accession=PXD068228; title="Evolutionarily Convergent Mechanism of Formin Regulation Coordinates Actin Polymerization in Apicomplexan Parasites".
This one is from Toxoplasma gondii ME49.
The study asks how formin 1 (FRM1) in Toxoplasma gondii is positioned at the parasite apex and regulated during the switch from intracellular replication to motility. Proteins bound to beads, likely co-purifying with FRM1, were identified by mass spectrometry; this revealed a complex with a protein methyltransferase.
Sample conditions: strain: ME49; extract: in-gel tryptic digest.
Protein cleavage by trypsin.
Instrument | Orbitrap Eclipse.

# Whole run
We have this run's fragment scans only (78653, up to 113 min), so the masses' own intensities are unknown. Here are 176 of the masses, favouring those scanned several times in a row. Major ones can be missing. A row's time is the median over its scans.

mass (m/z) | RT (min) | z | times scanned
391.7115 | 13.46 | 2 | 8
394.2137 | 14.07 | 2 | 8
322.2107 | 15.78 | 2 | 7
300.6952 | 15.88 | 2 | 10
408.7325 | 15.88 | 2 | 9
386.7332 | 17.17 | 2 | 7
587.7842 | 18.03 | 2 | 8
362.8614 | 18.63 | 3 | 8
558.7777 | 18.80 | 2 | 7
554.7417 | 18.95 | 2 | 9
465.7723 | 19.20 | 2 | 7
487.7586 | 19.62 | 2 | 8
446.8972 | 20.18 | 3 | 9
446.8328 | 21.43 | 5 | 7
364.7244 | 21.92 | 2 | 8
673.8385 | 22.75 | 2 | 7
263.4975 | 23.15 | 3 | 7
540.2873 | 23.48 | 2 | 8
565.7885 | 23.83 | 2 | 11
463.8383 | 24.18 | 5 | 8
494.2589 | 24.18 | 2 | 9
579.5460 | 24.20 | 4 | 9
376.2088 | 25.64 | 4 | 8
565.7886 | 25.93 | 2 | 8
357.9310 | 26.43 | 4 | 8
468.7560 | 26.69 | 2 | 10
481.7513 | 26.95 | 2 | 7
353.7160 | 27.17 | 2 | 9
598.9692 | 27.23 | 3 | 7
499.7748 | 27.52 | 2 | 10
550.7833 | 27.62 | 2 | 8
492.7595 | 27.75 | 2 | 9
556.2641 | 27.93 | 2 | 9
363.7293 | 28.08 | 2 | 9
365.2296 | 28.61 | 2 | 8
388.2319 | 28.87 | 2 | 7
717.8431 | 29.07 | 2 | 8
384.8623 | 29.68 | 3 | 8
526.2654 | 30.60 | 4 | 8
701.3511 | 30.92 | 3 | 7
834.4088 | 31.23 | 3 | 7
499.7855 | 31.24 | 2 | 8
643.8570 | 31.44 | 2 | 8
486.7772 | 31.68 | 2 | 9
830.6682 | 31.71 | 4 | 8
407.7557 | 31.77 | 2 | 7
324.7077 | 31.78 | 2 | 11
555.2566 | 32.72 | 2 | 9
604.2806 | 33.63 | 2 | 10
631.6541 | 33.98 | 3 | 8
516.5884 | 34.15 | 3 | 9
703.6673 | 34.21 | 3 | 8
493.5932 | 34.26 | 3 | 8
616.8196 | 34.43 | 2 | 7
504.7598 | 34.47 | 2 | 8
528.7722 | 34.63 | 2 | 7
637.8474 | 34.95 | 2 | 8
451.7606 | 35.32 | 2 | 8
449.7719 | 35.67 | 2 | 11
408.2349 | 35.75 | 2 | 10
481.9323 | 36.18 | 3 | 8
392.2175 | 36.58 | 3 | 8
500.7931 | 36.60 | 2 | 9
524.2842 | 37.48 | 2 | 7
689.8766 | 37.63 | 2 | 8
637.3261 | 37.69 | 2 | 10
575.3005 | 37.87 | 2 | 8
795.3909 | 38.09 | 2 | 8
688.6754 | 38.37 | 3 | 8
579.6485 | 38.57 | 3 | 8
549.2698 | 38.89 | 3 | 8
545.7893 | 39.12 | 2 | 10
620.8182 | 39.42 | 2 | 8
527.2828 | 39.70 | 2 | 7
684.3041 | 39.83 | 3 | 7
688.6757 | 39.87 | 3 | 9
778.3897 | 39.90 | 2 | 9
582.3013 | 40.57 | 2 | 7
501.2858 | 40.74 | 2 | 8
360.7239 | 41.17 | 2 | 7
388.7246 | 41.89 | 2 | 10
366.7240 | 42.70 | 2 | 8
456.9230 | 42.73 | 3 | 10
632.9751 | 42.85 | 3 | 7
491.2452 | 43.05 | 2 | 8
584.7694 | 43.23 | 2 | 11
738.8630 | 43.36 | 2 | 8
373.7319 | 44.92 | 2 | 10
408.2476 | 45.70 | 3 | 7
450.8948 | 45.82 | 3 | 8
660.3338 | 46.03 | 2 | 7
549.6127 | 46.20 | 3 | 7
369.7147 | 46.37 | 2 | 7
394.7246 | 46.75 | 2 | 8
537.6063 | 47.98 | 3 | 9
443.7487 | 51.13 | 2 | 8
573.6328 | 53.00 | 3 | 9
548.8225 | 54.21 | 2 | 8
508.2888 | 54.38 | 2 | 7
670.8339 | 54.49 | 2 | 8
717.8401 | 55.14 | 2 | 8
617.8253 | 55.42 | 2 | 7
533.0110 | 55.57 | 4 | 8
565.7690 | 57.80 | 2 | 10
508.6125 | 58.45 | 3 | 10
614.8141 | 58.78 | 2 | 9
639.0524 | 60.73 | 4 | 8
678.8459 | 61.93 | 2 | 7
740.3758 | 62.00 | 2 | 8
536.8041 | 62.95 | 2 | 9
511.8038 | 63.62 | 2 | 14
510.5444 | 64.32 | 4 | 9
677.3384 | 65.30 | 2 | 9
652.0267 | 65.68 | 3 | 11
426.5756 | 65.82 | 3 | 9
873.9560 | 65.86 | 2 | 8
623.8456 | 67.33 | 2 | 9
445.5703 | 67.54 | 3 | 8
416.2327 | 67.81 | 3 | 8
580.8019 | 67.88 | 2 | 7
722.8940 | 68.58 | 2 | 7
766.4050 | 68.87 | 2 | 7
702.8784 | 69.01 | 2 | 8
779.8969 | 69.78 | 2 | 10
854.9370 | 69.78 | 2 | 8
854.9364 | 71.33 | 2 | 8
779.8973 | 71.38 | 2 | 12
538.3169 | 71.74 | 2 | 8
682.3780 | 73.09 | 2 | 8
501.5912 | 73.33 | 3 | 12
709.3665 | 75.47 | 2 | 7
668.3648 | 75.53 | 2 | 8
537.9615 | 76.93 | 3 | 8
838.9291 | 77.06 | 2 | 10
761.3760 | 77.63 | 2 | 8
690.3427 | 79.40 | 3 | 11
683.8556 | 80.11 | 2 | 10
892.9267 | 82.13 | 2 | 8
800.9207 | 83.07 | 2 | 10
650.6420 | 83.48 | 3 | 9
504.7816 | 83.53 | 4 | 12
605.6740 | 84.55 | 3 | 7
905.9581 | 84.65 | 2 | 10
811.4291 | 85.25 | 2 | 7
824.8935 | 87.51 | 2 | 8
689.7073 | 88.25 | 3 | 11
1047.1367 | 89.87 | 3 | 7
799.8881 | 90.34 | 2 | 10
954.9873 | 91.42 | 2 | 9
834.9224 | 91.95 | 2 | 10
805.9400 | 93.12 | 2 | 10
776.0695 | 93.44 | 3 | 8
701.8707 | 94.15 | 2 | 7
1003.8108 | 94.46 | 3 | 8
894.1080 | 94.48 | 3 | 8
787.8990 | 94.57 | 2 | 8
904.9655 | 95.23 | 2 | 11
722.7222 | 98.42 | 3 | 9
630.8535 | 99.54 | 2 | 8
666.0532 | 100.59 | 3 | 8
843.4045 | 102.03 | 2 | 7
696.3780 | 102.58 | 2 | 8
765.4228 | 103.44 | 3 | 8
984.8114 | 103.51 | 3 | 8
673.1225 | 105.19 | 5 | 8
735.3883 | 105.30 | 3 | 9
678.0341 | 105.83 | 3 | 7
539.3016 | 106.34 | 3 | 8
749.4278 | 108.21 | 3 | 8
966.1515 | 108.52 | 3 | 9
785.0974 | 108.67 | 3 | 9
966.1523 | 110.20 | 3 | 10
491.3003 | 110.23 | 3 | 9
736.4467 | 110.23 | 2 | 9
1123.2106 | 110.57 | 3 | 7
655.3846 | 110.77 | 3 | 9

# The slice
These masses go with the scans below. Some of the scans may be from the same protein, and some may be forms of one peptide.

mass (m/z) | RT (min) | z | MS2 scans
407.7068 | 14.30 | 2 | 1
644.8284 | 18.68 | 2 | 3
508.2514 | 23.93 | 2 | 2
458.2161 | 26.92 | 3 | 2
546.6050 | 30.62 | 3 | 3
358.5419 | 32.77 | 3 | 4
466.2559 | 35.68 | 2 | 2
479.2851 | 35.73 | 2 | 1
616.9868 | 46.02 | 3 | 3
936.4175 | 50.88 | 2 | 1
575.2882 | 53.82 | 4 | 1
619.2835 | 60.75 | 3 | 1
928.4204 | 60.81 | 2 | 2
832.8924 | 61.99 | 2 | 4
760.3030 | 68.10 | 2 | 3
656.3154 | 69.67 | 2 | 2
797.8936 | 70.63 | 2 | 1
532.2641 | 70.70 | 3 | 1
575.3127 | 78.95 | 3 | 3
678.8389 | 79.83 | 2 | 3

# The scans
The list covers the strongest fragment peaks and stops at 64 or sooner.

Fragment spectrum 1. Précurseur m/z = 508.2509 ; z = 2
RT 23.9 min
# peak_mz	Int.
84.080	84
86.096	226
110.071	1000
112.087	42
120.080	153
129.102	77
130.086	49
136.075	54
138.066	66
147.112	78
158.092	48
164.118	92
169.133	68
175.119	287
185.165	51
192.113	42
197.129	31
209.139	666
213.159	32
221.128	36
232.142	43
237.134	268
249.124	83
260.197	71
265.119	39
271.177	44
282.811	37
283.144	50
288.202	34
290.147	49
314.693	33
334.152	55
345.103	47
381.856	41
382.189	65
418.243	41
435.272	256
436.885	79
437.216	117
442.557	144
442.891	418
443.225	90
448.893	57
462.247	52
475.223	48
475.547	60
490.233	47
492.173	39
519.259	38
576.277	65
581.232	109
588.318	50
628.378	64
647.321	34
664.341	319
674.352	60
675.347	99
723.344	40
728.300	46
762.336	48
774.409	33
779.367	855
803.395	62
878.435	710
Matched peaks: y1 +R at 175.119, y2 +L at 288.202, y3 +F at 435.272, y5 +ND at 664.341, y6 +D at 779.367, y7 +V at 878.435, b2 +HV at 237.134, b5 +DND at 581.232, b6 +F at 728.300, y1-NH3 at 158.092, y2-NH3 at 271.177, y3-NH3 at 418.243, y5-NH3 at 647.321, y6-NH3 at 762.336, b3-H2O at 334.152, a2 at 209.139, int(DND) at 345.103, int(NDFL) at 490.233, int(DNDF) at 492.173, immonium L/I at 86.096, immonium H at 110.071, immonium R-NH3 at 112.087, immonium F at 120.080
Likeliest peptide: HVDNDFLR (99%)

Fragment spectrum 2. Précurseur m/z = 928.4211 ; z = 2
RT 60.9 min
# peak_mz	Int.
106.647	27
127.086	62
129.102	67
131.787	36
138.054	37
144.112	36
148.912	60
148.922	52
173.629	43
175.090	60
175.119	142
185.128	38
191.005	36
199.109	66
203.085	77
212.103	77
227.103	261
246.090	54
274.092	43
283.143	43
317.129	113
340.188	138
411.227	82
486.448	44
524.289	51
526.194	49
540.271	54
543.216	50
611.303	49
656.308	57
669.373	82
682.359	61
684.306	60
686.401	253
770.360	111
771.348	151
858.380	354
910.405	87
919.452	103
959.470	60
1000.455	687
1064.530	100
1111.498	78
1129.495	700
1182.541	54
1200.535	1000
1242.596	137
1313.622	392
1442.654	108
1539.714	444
Matched peaks: y1 +R at 175.119, y4 +SVY at 524.289, y6 +SC(+57.02) at 771.348, y7 +S at 858.380, y9 +AA at 1000.455, y10 +E at 1129.495, y11 +A at 1200.535, y12 +L at 1313.622, y13 +E at 1442.654, y14 +P at 1539.714, y14 2+ at 770.360, b2 +AM at 203.085, b3 +N at 317.129, b6 +PEL at 656.308, b5-NH3 at 526.194, b9-NH3 at 910.405, a2 at 175.090, int(LA) at 185.128, int(PE-CO) at 199.109, int(NP) at 212.103, int(PE) at 227.103, int(MN) at 246.090, int(PEL) at 340.188, int(PELA) at 411.227, int(PELAE) at 540.271, int(PELAEA) at 611.303
Likeliest peptide: AMNPELAEAASSC(+57.02)SVYR (99%)

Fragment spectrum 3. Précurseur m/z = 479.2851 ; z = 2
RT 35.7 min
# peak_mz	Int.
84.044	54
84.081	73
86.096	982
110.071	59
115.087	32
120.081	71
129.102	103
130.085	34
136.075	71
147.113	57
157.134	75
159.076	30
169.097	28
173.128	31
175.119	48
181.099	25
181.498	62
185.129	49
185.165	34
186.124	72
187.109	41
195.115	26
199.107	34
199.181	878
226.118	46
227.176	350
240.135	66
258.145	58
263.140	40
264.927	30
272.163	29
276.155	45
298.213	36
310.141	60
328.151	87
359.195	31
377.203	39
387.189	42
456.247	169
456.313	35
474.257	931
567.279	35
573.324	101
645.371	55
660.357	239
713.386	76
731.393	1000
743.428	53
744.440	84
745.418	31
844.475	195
Matched peaks: y1 +K at 147.113, y2 +E at 276.155, y3 +T at 377.203, y4 +P at 474.257, y5 +V at 573.324, y6 +S at 660.357, y7 +A at 731.393, y8 +L at 844.475, b2 +LL at 227.176, b3 +A at 298.213, y1-H2O at 129.102, y1-NH3 at 130.085, y2-H2O at 258.145, y3-H2O at 359.195, y4-H2O at 456.247, y7-H2O at 713.386, a2 at 199.181, int(LA-CO) at 157.134, int(AS) at 159.076, int(SV-H2O) at 169.097, int(PT-H2O) at 181.099, int(LA) at 185.129, int(SV) at 187.109, int(PT) at 199.107, int(LAS) at 272.163, int(PTE-H2O) at 310.141, int(PTE) at 328.151, immonium E-H2O at 84.044, immonium K-NH3 at 84.081, immonium L/I at 86.096
Likeliest peptide: LLASVPTEK (99%)

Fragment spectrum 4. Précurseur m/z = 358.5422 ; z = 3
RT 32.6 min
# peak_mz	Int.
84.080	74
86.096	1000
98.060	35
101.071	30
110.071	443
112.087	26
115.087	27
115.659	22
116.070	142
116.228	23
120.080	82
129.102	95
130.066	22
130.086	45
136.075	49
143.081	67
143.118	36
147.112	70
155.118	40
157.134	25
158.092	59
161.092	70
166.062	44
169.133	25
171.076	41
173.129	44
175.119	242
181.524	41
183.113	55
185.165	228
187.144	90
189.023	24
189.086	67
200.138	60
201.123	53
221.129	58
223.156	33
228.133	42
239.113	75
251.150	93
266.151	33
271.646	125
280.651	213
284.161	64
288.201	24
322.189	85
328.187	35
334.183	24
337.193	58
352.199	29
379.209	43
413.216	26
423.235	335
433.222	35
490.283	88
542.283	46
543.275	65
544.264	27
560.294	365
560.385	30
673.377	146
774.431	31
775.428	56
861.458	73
Matched peaks: y1 +R at 175.119, y2 +F at 322.189, y3 +T at 423.235, y4 +H at 560.294, y4 2+ at 280.651, y5 +L at 673.377, y5 2+ at 337.193, y6 +T at 774.431, y7 +S at 861.458, y1-NH3 at 158.092, y4-H2O at 542.283, y4-H2O 2+ at 271.646, y5-H2O 2+ at 328.187, a2 at 185.165, int(ST-CO) at 161.092, int(ST-H2O) at 171.076, int(LS-CO) at 173.129, int(LS-H2O) at 183.113, int(ST) at 189.086, int(LS) at 201.123, int(LH-CO) at 223.156, int(HT) at 239.113, int(LH) at 251.150, int(TLH) at 352.199, immonium L/I at 86.096, immonium H at 110.071, immonium R-NH3 at 112.087, immonium F at 120.080
Likeliest peptide: VLSTLHTFR (99%)

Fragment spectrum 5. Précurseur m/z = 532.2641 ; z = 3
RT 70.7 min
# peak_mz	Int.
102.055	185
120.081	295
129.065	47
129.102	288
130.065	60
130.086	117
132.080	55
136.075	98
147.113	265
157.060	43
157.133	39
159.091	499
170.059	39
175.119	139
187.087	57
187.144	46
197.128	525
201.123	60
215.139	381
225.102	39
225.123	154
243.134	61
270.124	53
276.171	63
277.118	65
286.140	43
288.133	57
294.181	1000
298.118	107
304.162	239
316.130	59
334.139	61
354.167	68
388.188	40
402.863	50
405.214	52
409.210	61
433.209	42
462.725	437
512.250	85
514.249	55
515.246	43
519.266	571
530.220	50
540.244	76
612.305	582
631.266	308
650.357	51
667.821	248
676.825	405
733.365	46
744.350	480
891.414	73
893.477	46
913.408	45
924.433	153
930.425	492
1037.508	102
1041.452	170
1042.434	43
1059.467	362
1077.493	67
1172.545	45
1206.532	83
Matched peaks: y1 +K at 147.113, y2 +F at 294.181, y3 +D at 409.210, y7 at 924.433, y7 2+ at 462.725, y8 2+ +I at 519.266, y9 2+ +W at 612.305, y10 2+ +E at 676.825, y11 2+ +L at 733.365, b2 +EL at 243.134, y1-H2O at 129.102, y1-NH3 at 130.086, y2-H2O at 276.171, y10-H2O 2+ at 667.821, b2-H2O at 225.123, b3-H2O at 354.167, b4-H2O at 540.244, a1 at 102.055, a2 at 215.139, int(EW-CO) at 288.133, int(EW-H2O) at 298.118, int(EW) at 316.130, int(REED) at 530.220, immonium F at 120.081, immonium W at 159.091
Likeliest peptide: ELEWITREEDFK (99%)

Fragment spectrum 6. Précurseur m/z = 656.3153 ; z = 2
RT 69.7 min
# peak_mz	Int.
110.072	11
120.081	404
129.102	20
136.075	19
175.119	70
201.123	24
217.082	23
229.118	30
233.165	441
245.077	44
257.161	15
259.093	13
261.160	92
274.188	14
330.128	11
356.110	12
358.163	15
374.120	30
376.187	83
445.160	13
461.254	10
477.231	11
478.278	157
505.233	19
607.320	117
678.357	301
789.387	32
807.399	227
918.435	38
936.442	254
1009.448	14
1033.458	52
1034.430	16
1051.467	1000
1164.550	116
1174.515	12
Matched peaks: y1 +R at 175.119, y2 +V at 274.188, y4 +GF at 478.278, y5 +E at 607.320, y6 +A at 678.357, y7 +E at 807.399, y8 +E at 936.442, y9 +D at 1051.467, y10 +L at 1164.550, b2 +FL at 261.160, b3 +D at 376.187, b4 +E at 505.233, y2-NH3 at 257.161, y4-NH3 at 461.254, y7-H2O at 789.387, y8-H2O at 918.435, y9-H2O at 1033.458, a2 at 233.165, a4 at 477.231, int(LD-CO) at 201.123, int(DE-CO) at 217.082, int(LD) at 229.118, int(DE) at 245.077, int(EE) at 259.093, int(EEA) at 330.128, int(DEE-H2O) at 356.110, int(LDE) at 358.163, int(DEE) at 374.120, int(DEEA) at 445.160, immonium F at 120.081
Likeliest peptide: FLDEEAEGFVR (99%)

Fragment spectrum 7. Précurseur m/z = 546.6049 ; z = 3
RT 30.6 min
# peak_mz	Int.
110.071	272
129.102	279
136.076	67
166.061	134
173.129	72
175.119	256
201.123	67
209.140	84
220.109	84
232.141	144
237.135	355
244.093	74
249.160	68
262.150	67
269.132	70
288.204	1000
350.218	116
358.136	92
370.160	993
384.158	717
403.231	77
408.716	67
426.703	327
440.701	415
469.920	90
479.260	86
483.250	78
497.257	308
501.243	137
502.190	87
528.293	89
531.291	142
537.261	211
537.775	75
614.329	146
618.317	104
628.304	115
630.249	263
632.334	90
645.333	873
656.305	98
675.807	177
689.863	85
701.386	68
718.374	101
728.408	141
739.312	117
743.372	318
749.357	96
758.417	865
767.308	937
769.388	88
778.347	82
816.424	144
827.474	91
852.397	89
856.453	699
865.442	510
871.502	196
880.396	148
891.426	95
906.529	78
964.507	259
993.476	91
Matched peaks: y1 +R at 175.119, y2 +L at 288.204, y3 +D at 403.231, y4 +Q at 531.291, y5 +N at 645.333, y6 +I at 758.417, y7 +L at 871.502, y11 3+ at 469.920, b4 at 502.190, b5 +Q at 630.249, b6 +H at 767.308, b6 2+ at 384.158, b7 +L at 880.396, b7 2+ at 440.701, b8 +I at 993.476, b11 2+ +NQD at 675.807, y5-NH3 at 628.304, a6 at 739.312, a7 at 852.397, int(QD) at 244.093, int(NQD) at 358.136, immonium H at 110.071
Likeliest peptide: DDDRQHLINQDLR (99%)

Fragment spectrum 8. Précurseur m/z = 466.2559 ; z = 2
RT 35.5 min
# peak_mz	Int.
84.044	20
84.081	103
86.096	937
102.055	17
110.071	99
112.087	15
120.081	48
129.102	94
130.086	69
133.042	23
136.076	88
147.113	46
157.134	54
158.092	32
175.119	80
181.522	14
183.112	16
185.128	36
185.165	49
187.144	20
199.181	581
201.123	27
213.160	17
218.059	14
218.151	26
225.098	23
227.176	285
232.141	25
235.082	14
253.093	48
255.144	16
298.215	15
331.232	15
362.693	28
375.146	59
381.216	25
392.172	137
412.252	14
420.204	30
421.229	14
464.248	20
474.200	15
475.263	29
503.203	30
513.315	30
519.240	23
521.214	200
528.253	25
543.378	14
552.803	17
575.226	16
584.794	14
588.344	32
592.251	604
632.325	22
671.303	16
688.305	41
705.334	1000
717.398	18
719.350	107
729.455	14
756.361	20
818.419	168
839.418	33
Matched peaks: y1 +R at 175.119, y2 +G at 232.141, y3 +C(+57.02) at 392.172, y4 +E at 521.214, y5 +A at 592.251, y6 +L at 705.334, y7 +L at 818.419, b2 +LL at 227.176, y1-NH3 at 158.092, y3-NH3 at 375.146, y4-H2O at 503.203, y5-NH3 at 575.226, y6-NH3 at 688.305, a2 at 199.181, int(LA-CO) at 157.134, int(LA) at 185.128, int(C(+57.02)G) at 218.059, int(LLA) at 298.215, int(LAEC(+57.02)) at 474.200, immonium E-H2O at 84.044, immonium L/I at 86.096, immonium E at 102.055, immonium R-NH3 at 112.087, immonium C(cam) at 133.042
Likeliest peptide: LLLAEC(+57.02)GR (99%)

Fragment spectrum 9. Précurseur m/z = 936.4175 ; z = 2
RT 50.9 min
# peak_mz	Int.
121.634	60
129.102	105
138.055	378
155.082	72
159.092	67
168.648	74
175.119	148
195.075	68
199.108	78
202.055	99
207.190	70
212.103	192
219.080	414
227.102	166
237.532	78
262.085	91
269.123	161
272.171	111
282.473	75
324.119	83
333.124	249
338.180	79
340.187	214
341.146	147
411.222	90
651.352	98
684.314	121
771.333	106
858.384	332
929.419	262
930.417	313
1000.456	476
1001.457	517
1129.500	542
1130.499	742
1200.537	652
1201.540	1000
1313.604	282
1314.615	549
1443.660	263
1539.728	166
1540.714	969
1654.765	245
Against scan 2, the neutral mass is about 15.99 Da heavier. Shared peaks include scan 2's y1, y7, y9, y10, y11, y12 and y14. Shifted by that mass: scan 2's b2 to 219.080, b3 to 333.124.
Matched peaks: y1 +R at 175.119, y2 +Y at 338.180, y5 +C(+57.02)SV at 684.314, y7 +SS at 858.384, y8 +A at 929.419, y9 +A at 1000.456, y10 +E at 1129.500, y11 +A at 1200.537, y12 +L at 1313.604, y14 +PE at 1539.728, b2 +AM(+15.99) at 219.080, b3 +N at 333.124, b2-CH4SO at 155.082, b3-CH4SO at 269.123, int(PEL) at 340.187, int(NPE) at 341.146, int(PELA) at 411.222, y9 13C at 1001.457, y10 13C at 1130.499
Likeliest peptide: AM(+15.99)NPELAEAASSC(+57.02)SVYR (99%)

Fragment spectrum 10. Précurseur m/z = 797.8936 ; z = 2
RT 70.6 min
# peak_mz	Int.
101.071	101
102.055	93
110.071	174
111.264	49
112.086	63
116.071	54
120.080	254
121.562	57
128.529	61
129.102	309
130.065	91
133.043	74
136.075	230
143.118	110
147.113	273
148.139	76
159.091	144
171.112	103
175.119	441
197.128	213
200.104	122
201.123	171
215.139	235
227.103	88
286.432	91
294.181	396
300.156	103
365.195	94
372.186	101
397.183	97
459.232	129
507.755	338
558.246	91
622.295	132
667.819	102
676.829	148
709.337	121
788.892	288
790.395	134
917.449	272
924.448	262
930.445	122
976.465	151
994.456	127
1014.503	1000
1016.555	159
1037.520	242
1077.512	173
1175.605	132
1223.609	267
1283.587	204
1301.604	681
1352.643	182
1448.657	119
Same neutral mass as scan 5, at another charge and at about the same time. The peaks in common include that scan's y1, y2, y7 and y10 2+.
Matched peaks: y1 +K at 147.113, y2 +F at 294.181, y7 at 924.448, y8 +I at 1037.520, y9 +W at 1223.609, y10 +E at 1352.643, y10 2+ at 676.829, b4 at 558.246, b10 at 1301.604, b11 +F at 1448.657, y1-H2O at 129.102, y10-H2O 2+ at 667.819, b10-H2O at 1283.587, a1 at 102.055, a2 at 215.139, precursor-H2O 2+ at 788.892, immonium R-NH3 at 112.086, immonium F at 120.080, immonium W at 159.091
Likeliest peptide: ELEWITREEDFK (99%)

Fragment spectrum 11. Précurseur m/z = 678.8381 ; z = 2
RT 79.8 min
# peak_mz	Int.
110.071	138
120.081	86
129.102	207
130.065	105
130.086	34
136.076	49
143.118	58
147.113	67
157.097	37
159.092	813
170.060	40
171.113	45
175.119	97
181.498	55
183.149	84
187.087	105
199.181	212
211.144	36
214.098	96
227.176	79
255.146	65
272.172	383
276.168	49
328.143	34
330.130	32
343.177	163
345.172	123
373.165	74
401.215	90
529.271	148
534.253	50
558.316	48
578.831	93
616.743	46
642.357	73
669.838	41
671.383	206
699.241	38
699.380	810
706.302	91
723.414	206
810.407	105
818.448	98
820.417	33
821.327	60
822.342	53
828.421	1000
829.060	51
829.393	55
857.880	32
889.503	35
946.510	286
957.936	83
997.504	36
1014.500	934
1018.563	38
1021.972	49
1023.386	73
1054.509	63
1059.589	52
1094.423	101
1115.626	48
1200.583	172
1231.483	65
Matched peaks: y1 +R at 175.119, y2 +P at 272.172, y3 +E at 401.215, y4 +Q at 529.271, y5 +L at 642.357, y6 +G at 699.380, y7 +E at 828.421, y8 +W at 1014.500, y9 +W at 1200.583, b2 +GV at 157.097, b3 +W at 343.177, y2-NH3 at 255.146, a2 at 129.102, precursor-H2O 2+ at 669.838, int(GL-CO) at 143.118, int(GL) at 171.113, int(WW-CO) at 345.172, int(WW) at 373.165, immonium W at 159.092
Likeliest peptide: GVWWEGLQEPR (99%)

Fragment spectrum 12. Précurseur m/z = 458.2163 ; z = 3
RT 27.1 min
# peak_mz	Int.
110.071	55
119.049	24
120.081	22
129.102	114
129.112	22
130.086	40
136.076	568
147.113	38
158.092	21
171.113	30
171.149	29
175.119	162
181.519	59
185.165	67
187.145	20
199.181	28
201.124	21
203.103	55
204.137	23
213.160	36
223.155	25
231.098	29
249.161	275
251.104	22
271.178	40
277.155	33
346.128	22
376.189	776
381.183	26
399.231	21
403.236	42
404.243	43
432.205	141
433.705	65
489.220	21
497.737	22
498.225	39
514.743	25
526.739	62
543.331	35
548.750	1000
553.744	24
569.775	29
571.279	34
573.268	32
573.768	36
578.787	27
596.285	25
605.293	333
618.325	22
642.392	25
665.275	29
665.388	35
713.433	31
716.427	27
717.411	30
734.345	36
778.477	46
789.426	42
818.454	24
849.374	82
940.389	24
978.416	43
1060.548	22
Matched peaks: y1 +R at 175.119, y3 +PC(+57.02) at 432.205, y5 2+ +YR at 376.189, y6 2+ +D at 433.705, y7 2+ +E at 498.225, y8 2+ +T at 548.750, y9 2+ +I at 605.293, b2 +YI at 277.155, y1-NH3 at 158.092, y4-NH3 at 571.279, y5-NH3 at 734.345, y6-NH3 at 849.374, y7-NH3 at 978.416, y7-H2O 2+ at 489.220, y9-H2O 2+ at 596.285, a2 at 249.161, int(TE-CO) at 203.103, int(TE) at 231.098, int(TED) at 346.128, immonium Y at 136.076
Likeliest peptide: YITEDYRPC(+57.02)R (99%)

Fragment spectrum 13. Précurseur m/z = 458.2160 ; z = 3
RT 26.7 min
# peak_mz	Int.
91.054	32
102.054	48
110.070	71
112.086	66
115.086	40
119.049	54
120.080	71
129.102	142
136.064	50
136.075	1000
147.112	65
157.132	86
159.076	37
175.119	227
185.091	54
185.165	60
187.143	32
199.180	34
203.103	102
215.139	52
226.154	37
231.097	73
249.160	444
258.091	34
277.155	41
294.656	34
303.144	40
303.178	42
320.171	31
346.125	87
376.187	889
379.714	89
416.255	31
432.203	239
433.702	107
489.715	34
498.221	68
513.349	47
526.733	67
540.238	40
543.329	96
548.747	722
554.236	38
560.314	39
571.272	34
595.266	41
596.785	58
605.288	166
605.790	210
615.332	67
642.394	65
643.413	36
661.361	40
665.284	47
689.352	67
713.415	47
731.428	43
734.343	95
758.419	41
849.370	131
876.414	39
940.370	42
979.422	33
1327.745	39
Same precursor as scan 12 and at about the same time. Shared peaks include that scan's b2, y1, y3, y5 2+, y6 2+, y7 2+, y8 2+ and y9 2+.
Matched peaks: y1 +R at 175.119, y3 +PC(+57.02) at 432.203, y4 2+ +R at 294.656, y5 2+ +Y at 376.187, y6 2+ +D at 433.702, y7 2+ +E at 498.221, y8 2+ +T at 548.747, y9 2+ +I at 605.288, b2 +YI at 277.155, y4-NH3 at 571.272, y5-NH3 at 734.343, y6-NH3 at 849.370, y7-NH3 2+ at 489.715, y8-NH3 2+ at 540.238, a2 at 249.160, int(IT-CO) at 187.143, int(TE-CO) at 203.103, int(IT) at 215.139, int(TE) at 231.097, int(PC(+57.02)) at 258.091, int(YR) at 320.171, int(TED) at 346.125, immonium E at 102.054, immonium R-NH3 at 112.086, immonium Y at 136.075, y9 2+ 13C at 605.790
Likeliest peptide: YITEDYRPC(+57.02)R (99%)

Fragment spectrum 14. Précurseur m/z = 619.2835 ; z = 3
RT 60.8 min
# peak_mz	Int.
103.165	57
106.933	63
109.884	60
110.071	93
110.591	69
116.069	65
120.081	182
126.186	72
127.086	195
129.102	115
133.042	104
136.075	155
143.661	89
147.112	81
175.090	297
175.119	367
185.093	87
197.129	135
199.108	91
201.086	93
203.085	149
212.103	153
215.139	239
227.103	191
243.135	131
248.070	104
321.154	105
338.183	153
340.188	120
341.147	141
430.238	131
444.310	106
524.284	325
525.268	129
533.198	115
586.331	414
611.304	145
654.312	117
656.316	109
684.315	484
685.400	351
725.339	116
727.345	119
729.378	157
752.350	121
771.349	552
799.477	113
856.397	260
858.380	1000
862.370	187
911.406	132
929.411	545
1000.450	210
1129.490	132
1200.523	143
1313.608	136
Same neutral mass as scan 2, at another charge and at about the same time. Shared peaks include that scan's y1, y4, y6, y7, y9, y10, y11 and y12.
Matched peaks: y1 +R at 175.119, y2 +Y at 338.183, y4 +SV at 524.284, y5 +C(+57.02) at 684.315, y6 +S at 771.349, y7 +S at 858.380, y8 +A at 929.411, y9 +A at 1000.450, y10 +E at 1129.490, y11 +A at 1200.523, y12 +L at 1313.608, b2 +AM at 203.085, b6 at 656.316, b7 +A at 727.345, b8 +E at 856.397, y2-NH3 at 321.154, y8-H2O at 911.406, a2 at 175.090, int(PE-CO) at 199.108, int(AE) at 201.086, int(NP) at 212.103, int(EL-CO) at 215.139, int(PE) at 227.103, int(EL) at 243.135, int(SC(+57.02)) at 248.070, int(PEL) at 340.188, int(NPE) at 341.147, int(PELAEA) at 611.304, immonium C(cam) at 133.042, immonium Y at 136.075
Likeliest peptide: AMNPELAEAASSC(+57.02)SVYR (99%)

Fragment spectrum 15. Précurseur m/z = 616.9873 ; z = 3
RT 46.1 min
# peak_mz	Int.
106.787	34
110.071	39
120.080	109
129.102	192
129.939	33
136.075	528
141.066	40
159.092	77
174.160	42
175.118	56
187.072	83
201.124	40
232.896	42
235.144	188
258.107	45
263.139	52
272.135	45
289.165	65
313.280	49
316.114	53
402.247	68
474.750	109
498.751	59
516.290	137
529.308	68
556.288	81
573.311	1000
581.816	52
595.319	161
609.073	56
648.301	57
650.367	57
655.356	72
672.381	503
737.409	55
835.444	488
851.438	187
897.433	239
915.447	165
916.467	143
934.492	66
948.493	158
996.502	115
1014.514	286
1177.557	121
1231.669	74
Matched peaks: y1 +R at 175.118, y2 +N at 289.165, y3 +I at 402.247, y4 +N at 516.290, y5 +G at 573.311, y6 +V at 672.381, y7 +Y at 835.444, y11 at 1231.669, b2 +AD at 187.072, b3 +E at 316.114, b9 at 915.447, b10 +V at 1014.514, y2-NH3 at 272.135, y5-NH3 at 556.288, y6-NH3 at 655.356, b9-H2O at 897.433, b10-H2O at 996.502, b10-H2O 2+ at 498.751, int(VT) at 201.124, int(VY-CO) at 235.144, int(VY) at 263.139, immonium Y at 136.075
Likeliest peptide: ADESSKPVTVYVGNINR (99%)

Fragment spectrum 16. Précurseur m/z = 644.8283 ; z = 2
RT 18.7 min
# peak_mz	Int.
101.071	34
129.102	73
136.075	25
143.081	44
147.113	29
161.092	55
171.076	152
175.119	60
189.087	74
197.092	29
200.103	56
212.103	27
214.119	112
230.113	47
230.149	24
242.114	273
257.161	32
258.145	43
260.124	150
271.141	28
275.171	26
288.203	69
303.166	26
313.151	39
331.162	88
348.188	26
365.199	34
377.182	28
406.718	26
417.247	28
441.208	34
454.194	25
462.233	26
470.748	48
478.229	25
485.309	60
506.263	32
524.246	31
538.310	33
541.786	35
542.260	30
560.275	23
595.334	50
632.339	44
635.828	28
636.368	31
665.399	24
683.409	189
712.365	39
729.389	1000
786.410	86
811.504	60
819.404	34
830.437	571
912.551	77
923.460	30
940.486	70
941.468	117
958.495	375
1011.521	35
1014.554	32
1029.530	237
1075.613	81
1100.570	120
Matched peaks: y1 +R at 175.119, y2 +L at 288.203, y3 +E at 417.247, y5 +SQ at 632.339, y6 +P at 729.389, y6 2+ at 365.199, y7 +T at 830.437, y8 +Q at 958.495, y9 +A at 1029.530, y10 +A at 1100.570, b2 +TS at 189.087, b3 +A at 260.124, b4 +A at 331.162, y6-NH3 at 712.365, y7-H2O 2+ at 406.718, y8-H2O at 940.486, y8-NH3 at 941.468, y8-H2O 2+ at 470.748, y9-H2O at 1011.521, y9-H2O 2+ at 506.263, y10-H2O 2+ at 541.786, b2-H2O at 171.076, b3-H2O at 242.114, b4-H2O at 313.151, b5-H2O at 441.208, b6-H2O at 542.260, a2 at 161.092, a4 at 303.166, precursor-H2O 2+ at 635.828, int(AA) at 143.081, int(AQ) at 200.103, int(QT-H2O) at 212.103, int(QT) at 230.113, int(AAQ) at 271.141, immonium Q at 101.071
Likeliest peptide: TSAAQTPSQELR (99%)
Further peaks fit a co-eluting peptide: VNYTKPTPIQK, 2+, precursor 644.87. Ions: y1 at 147.113, b2 at 214.119, y2 at 275.171, b3 at 377.182, b4 at 478.229, y4 at 485.309, y6 at 683.409, y7 at 811.504, y8 at 912.551, y9 at 1075.613

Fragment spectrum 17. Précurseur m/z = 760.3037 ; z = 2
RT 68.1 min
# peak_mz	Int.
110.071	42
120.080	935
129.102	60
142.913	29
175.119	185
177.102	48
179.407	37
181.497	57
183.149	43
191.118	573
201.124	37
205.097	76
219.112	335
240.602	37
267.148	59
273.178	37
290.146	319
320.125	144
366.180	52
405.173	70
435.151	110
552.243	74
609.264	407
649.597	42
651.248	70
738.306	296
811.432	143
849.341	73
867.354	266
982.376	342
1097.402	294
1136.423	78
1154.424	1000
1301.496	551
Matched peaks: y1 +R at 175.119, y2 +D at 290.146, y3 +D at 405.173, y4 +F at 552.243, y5 +G at 609.264, y6 +E at 738.306, y7 +E at 867.354, y8 +D at 982.376, y9 +D at 1097.402, y10 +G at 1154.424, y11 +F at 1301.496, y11 2+ at 651.248, b2 +AF at 219.112, b3 +F at 366.180, y7-H2O at 849.341, y10-H2O at 1136.423, a2 at 191.118, int(FG-CO) at 177.102, int(FG) at 205.097, int(FGD) at 320.125, int(FGDD) at 435.151, immonium F at 120.080
Likeliest peptide: AFFGDDEEGFDDR (99%)

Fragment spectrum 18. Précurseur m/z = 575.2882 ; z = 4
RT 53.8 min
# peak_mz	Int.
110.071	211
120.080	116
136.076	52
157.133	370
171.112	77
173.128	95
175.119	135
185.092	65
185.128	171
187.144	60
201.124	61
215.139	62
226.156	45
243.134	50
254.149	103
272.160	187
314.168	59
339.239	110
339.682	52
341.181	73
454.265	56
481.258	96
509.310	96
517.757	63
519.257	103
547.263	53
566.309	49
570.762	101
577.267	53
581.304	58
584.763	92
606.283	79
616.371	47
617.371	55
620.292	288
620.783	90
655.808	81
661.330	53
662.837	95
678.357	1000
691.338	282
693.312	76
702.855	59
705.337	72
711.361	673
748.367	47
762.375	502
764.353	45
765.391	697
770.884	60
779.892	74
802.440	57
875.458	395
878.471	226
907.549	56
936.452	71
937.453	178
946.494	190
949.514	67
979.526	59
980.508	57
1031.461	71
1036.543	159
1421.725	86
Matched peaks: y1 +R at 175.119, y4 +SQE at 519.257, y5 +T at 620.292, y6 +A at 691.338, y7 +A at 762.375, y8 +L at 875.458, y9 +A at 946.494, y13 2+ at 662.837, y14 +P at 1421.725, y14 2+ at 711.361, y15 2+ +H at 779.892, y20 3+ at 705.337, b2 +LA at 185.128, b3 +S at 272.160, y14-NH3 2+ at 702.855, y15-H2O 2+ at 770.884, b3-H2O at 254.149, b4-H2O at 341.181, a2 at 157.133, int(PPGSHA) at 547.263, immonium H at 110.071, immonium F at 120.080
Likeliest peptide: LASSSFFHPPGSHALAATSQER (99%)

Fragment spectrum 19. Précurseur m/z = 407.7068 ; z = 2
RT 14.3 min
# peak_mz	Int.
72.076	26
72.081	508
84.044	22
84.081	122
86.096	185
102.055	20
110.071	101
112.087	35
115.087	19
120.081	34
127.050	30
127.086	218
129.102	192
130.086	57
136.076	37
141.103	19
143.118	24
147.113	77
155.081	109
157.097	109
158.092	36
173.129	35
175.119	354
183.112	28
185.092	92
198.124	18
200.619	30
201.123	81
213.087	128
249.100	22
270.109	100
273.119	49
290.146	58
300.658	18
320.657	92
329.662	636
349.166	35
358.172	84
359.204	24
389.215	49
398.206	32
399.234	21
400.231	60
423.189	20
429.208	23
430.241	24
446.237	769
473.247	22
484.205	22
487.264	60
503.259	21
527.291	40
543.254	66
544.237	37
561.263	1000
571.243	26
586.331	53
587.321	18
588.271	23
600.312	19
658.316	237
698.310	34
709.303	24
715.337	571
Matched peaks: y1 +R at 175.119, y2 +D at 290.146, y3 +V at 389.215, y4 +G at 446.237, y5 +D at 561.263, y6 +P at 658.316, y6 2+ at 329.662, y7 +G at 715.337, y7 2+ at 358.172, b2 +VG at 157.097, y1-NH3 at 158.092, y2-NH3 at 273.119, y4-NH3 at 429.208, y5-H2O at 543.254, y5-NH3 at 544.237, y6-H2O 2+ at 320.657, y7-NH3 at 698.310, y7-H2O 2+ at 349.166, a2 at 129.102, int(GP-CO) at 127.086, int(GP) at 155.081, int(PD-CO) at 185.092, int(PD) at 213.087, int(GPD) at 270.109, int(PDGVD) at 484.205, immonium V at 72.081, immonium R-NH3 at 112.087
Likeliest peptide: VGPDGVDR (99%)

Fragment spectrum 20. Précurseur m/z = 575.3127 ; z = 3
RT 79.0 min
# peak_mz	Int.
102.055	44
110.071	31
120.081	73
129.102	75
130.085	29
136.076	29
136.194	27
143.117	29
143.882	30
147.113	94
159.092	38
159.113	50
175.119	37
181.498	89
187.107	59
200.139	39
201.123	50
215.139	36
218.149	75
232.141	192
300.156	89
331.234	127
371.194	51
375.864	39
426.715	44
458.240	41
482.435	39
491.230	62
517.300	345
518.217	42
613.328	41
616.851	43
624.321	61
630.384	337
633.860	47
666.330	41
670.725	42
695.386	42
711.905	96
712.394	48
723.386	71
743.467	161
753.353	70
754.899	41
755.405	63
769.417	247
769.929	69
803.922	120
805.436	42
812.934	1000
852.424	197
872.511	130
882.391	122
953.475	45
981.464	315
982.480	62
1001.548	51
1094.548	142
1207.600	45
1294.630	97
Matched peaks: y1 +K at 147.113, y2 +A at 218.149, y3 +L at 331.234, y5 +GE at 517.300, y6 +L at 630.384, y7 +L at 743.467, y8 +E at 872.511, y9 +E at 1001.548, y12 2+ +PPA at 633.860, y13 2+ +R at 711.905, y14 2+ +D at 769.417, y15 2+ +S at 812.934, b2 +VS at 187.107, b4 +DR at 458.240, b7 +PPA at 723.386, b8 +E at 852.424, b8 2+ at 426.715, b9 +E at 981.464, b9 2+ at 491.230, b10 +L at 1094.548, y1-H2O at 129.102, y1-NH3 at 130.085, y2-H2O at 200.139, y2-NH3 at 201.123, y15-H2O 2+ at 803.922, b12-NH3 2+ at 624.321, a2 at 159.113, a7 at 695.386, a9 at 953.475, int(LGE) at 300.156, int(GELA) at 371.194, immonium E at 102.055
Likeliest peptide: VSDRPPAEELLGELAK (99%)

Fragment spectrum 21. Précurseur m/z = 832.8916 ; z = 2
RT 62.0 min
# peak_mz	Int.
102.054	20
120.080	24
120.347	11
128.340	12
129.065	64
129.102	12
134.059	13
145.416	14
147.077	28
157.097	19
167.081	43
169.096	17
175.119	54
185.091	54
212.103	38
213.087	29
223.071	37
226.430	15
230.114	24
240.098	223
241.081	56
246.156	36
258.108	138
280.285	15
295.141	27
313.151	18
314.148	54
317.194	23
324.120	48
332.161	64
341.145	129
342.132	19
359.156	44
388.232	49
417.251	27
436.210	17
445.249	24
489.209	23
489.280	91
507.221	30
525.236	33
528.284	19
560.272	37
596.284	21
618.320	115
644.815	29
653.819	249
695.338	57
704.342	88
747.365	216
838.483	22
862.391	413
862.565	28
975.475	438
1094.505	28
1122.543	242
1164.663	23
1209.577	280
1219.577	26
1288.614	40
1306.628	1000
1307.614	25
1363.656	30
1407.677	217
Matched peaks: y1 +R at 175.119, y2 +A at 246.156, y3 +A at 317.194, y4 +A at 388.232, y5 +T at 489.280, y6 +E at 618.320, y7 +E at 747.365, y8 +D at 862.391, y9 +L at 975.475, y10 +F at 1122.543, y11 +S at 1209.577, y12 +P at 1306.628, y12 2+ at 653.819, y13 +T at 1407.677, y13 2+ at 704.342, b2 +EQ at 258.108, b3 +T at 359.156, y11-H2O 2+ at 596.284, y12-H2O at 1288.614, y12-H2O 2+ at 644.815, y13-H2O 2+ at 695.338, b2-H2O at 240.098, b2-NH3 at 241.081, b3-H2O at 341.145, b3-NH3 at 342.132, b5-H2O at 525.236, a1 at 102.054, a2 at 230.114, int(PS-CO) at 157.097, int(PS-H2O) at 167.081, int(PS) at 185.091, int(PSF-H2O) at 314.148, int(PSF) at 332.161, int(PSFLD) at 560.272, immonium F at 120.080
Likeliest peptide: EQTPSFLDEETAAAR (99%)

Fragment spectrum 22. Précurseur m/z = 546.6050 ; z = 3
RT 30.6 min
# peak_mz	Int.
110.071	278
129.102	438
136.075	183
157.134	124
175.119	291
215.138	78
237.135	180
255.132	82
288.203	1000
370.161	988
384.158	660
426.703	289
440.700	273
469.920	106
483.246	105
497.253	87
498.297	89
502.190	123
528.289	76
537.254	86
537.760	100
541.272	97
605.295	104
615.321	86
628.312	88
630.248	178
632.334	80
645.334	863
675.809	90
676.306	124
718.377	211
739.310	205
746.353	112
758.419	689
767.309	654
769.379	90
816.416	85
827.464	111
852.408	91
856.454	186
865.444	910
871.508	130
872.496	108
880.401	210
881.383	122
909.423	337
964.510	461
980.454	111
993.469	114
Same precursor as scan 7 and at about the same time. Recurring here: that scan's b8, b11 2+, y1, y2, y5, y6, y7 and y11 3+.
Matched peaks: y1 +R at 175.119, y2 +L at 288.203, y5 +NQD at 645.334, y6 +I at 758.419, y7 +L at 871.508, y11 3+ at 469.920, b4 at 502.190, b5 +Q at 630.248, b6 +H at 767.309, b6 2+ at 384.158, b7 +L at 880.401, b7 2+ at 440.700, b8 +I at 993.469, b11 2+ +NQD at 675.809, y5-NH3 at 628.312, a6 at 739.310, int(DRQH) at 537.254, immonium H at 110.071, b11 2+ 13C at 676.306
Likeliest peptide: DDDRQHLINQDLR (99%)

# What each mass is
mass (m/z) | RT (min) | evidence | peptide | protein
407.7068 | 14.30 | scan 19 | VGPDGVDR | PWI domain-containing protein (S8EYE3)
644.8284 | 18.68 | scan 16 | TSAAQTPSQELR | PWI domain-containing protein (S8EYE3)
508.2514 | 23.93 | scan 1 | HVDNDFLR | PWI domain-containing protein (S8EYE3)
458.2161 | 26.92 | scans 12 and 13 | YITEDYRPC(+57.02)R | PWI domain-containing protein (S8EYE3)
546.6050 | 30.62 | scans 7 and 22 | DDDRQHLINQDLR | PWI domain-containing protein (S8EYE3)
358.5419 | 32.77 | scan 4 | VLSTLHTFR | PWI domain-containing protein (S8EYE3)
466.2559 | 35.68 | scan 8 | LLLAEC(+57.02)GR | PWI domain-containing protein (S8EYE3)
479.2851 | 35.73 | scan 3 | LLASVPTEK | PWI domain-containing protein (S8EYE3)
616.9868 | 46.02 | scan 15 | ADESSKPVTVYVGNINR | PWI domain-containing protein (S8EYE3)
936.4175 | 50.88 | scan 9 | AM(+15.99)NPELAEAASSC(+57.02)SVYR | PWI domain-containing protein (S8EYE3)
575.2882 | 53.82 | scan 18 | LASSSFFHPPGSHALAATSQER | PWI domain-containing protein (S8EYE3)
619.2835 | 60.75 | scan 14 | AMNPELAEAASSC(+57.02)SVYR | PWI domain-containing protein (S8EYE3)
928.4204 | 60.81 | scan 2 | AMNPELAEAASSC(+57.02)SVYR | PWI domain-containing protein (S8EYE3)
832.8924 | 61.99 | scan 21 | EQTPSFLDEETAAAR | PWI domain-containing protein (S8EYE3)
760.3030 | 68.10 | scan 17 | AFFGDDEEGFDDR | PWI domain-containing protein (S8EYE3)
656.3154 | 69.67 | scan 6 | FLDEEAEGFVR | PWI domain-containing protein (S8EYE3)
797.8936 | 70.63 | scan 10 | ELEWITREEDFK | PWI domain-containing protein (S8EYE3)
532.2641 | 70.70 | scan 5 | ELEWITREEDFK | PWI domain-containing protein (S8EYE3)
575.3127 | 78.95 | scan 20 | VSDRPPAEELLGELAK | PWI domain-containing protein (S8EYE3)
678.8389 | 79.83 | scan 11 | GVWWEGLQEPR | PWI domain-containing protein (S8EYE3)

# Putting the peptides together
- Scans 1, 2, 3, 4, 5, 6, 7, 8, 9, 10, 11, 12, 13, 14, 15, 16, 17, 18, 19, 20, 21 and 22: 17 peptides of PWI domain-containing protein (TGME49_270770, S8EYE3). These scans cover residues 75-96, 105-137, 203-211, 377-401, 404-413, 437-448, 463-486, 573-587, 615-639, 674-682 and 735-761 of its 779 residues.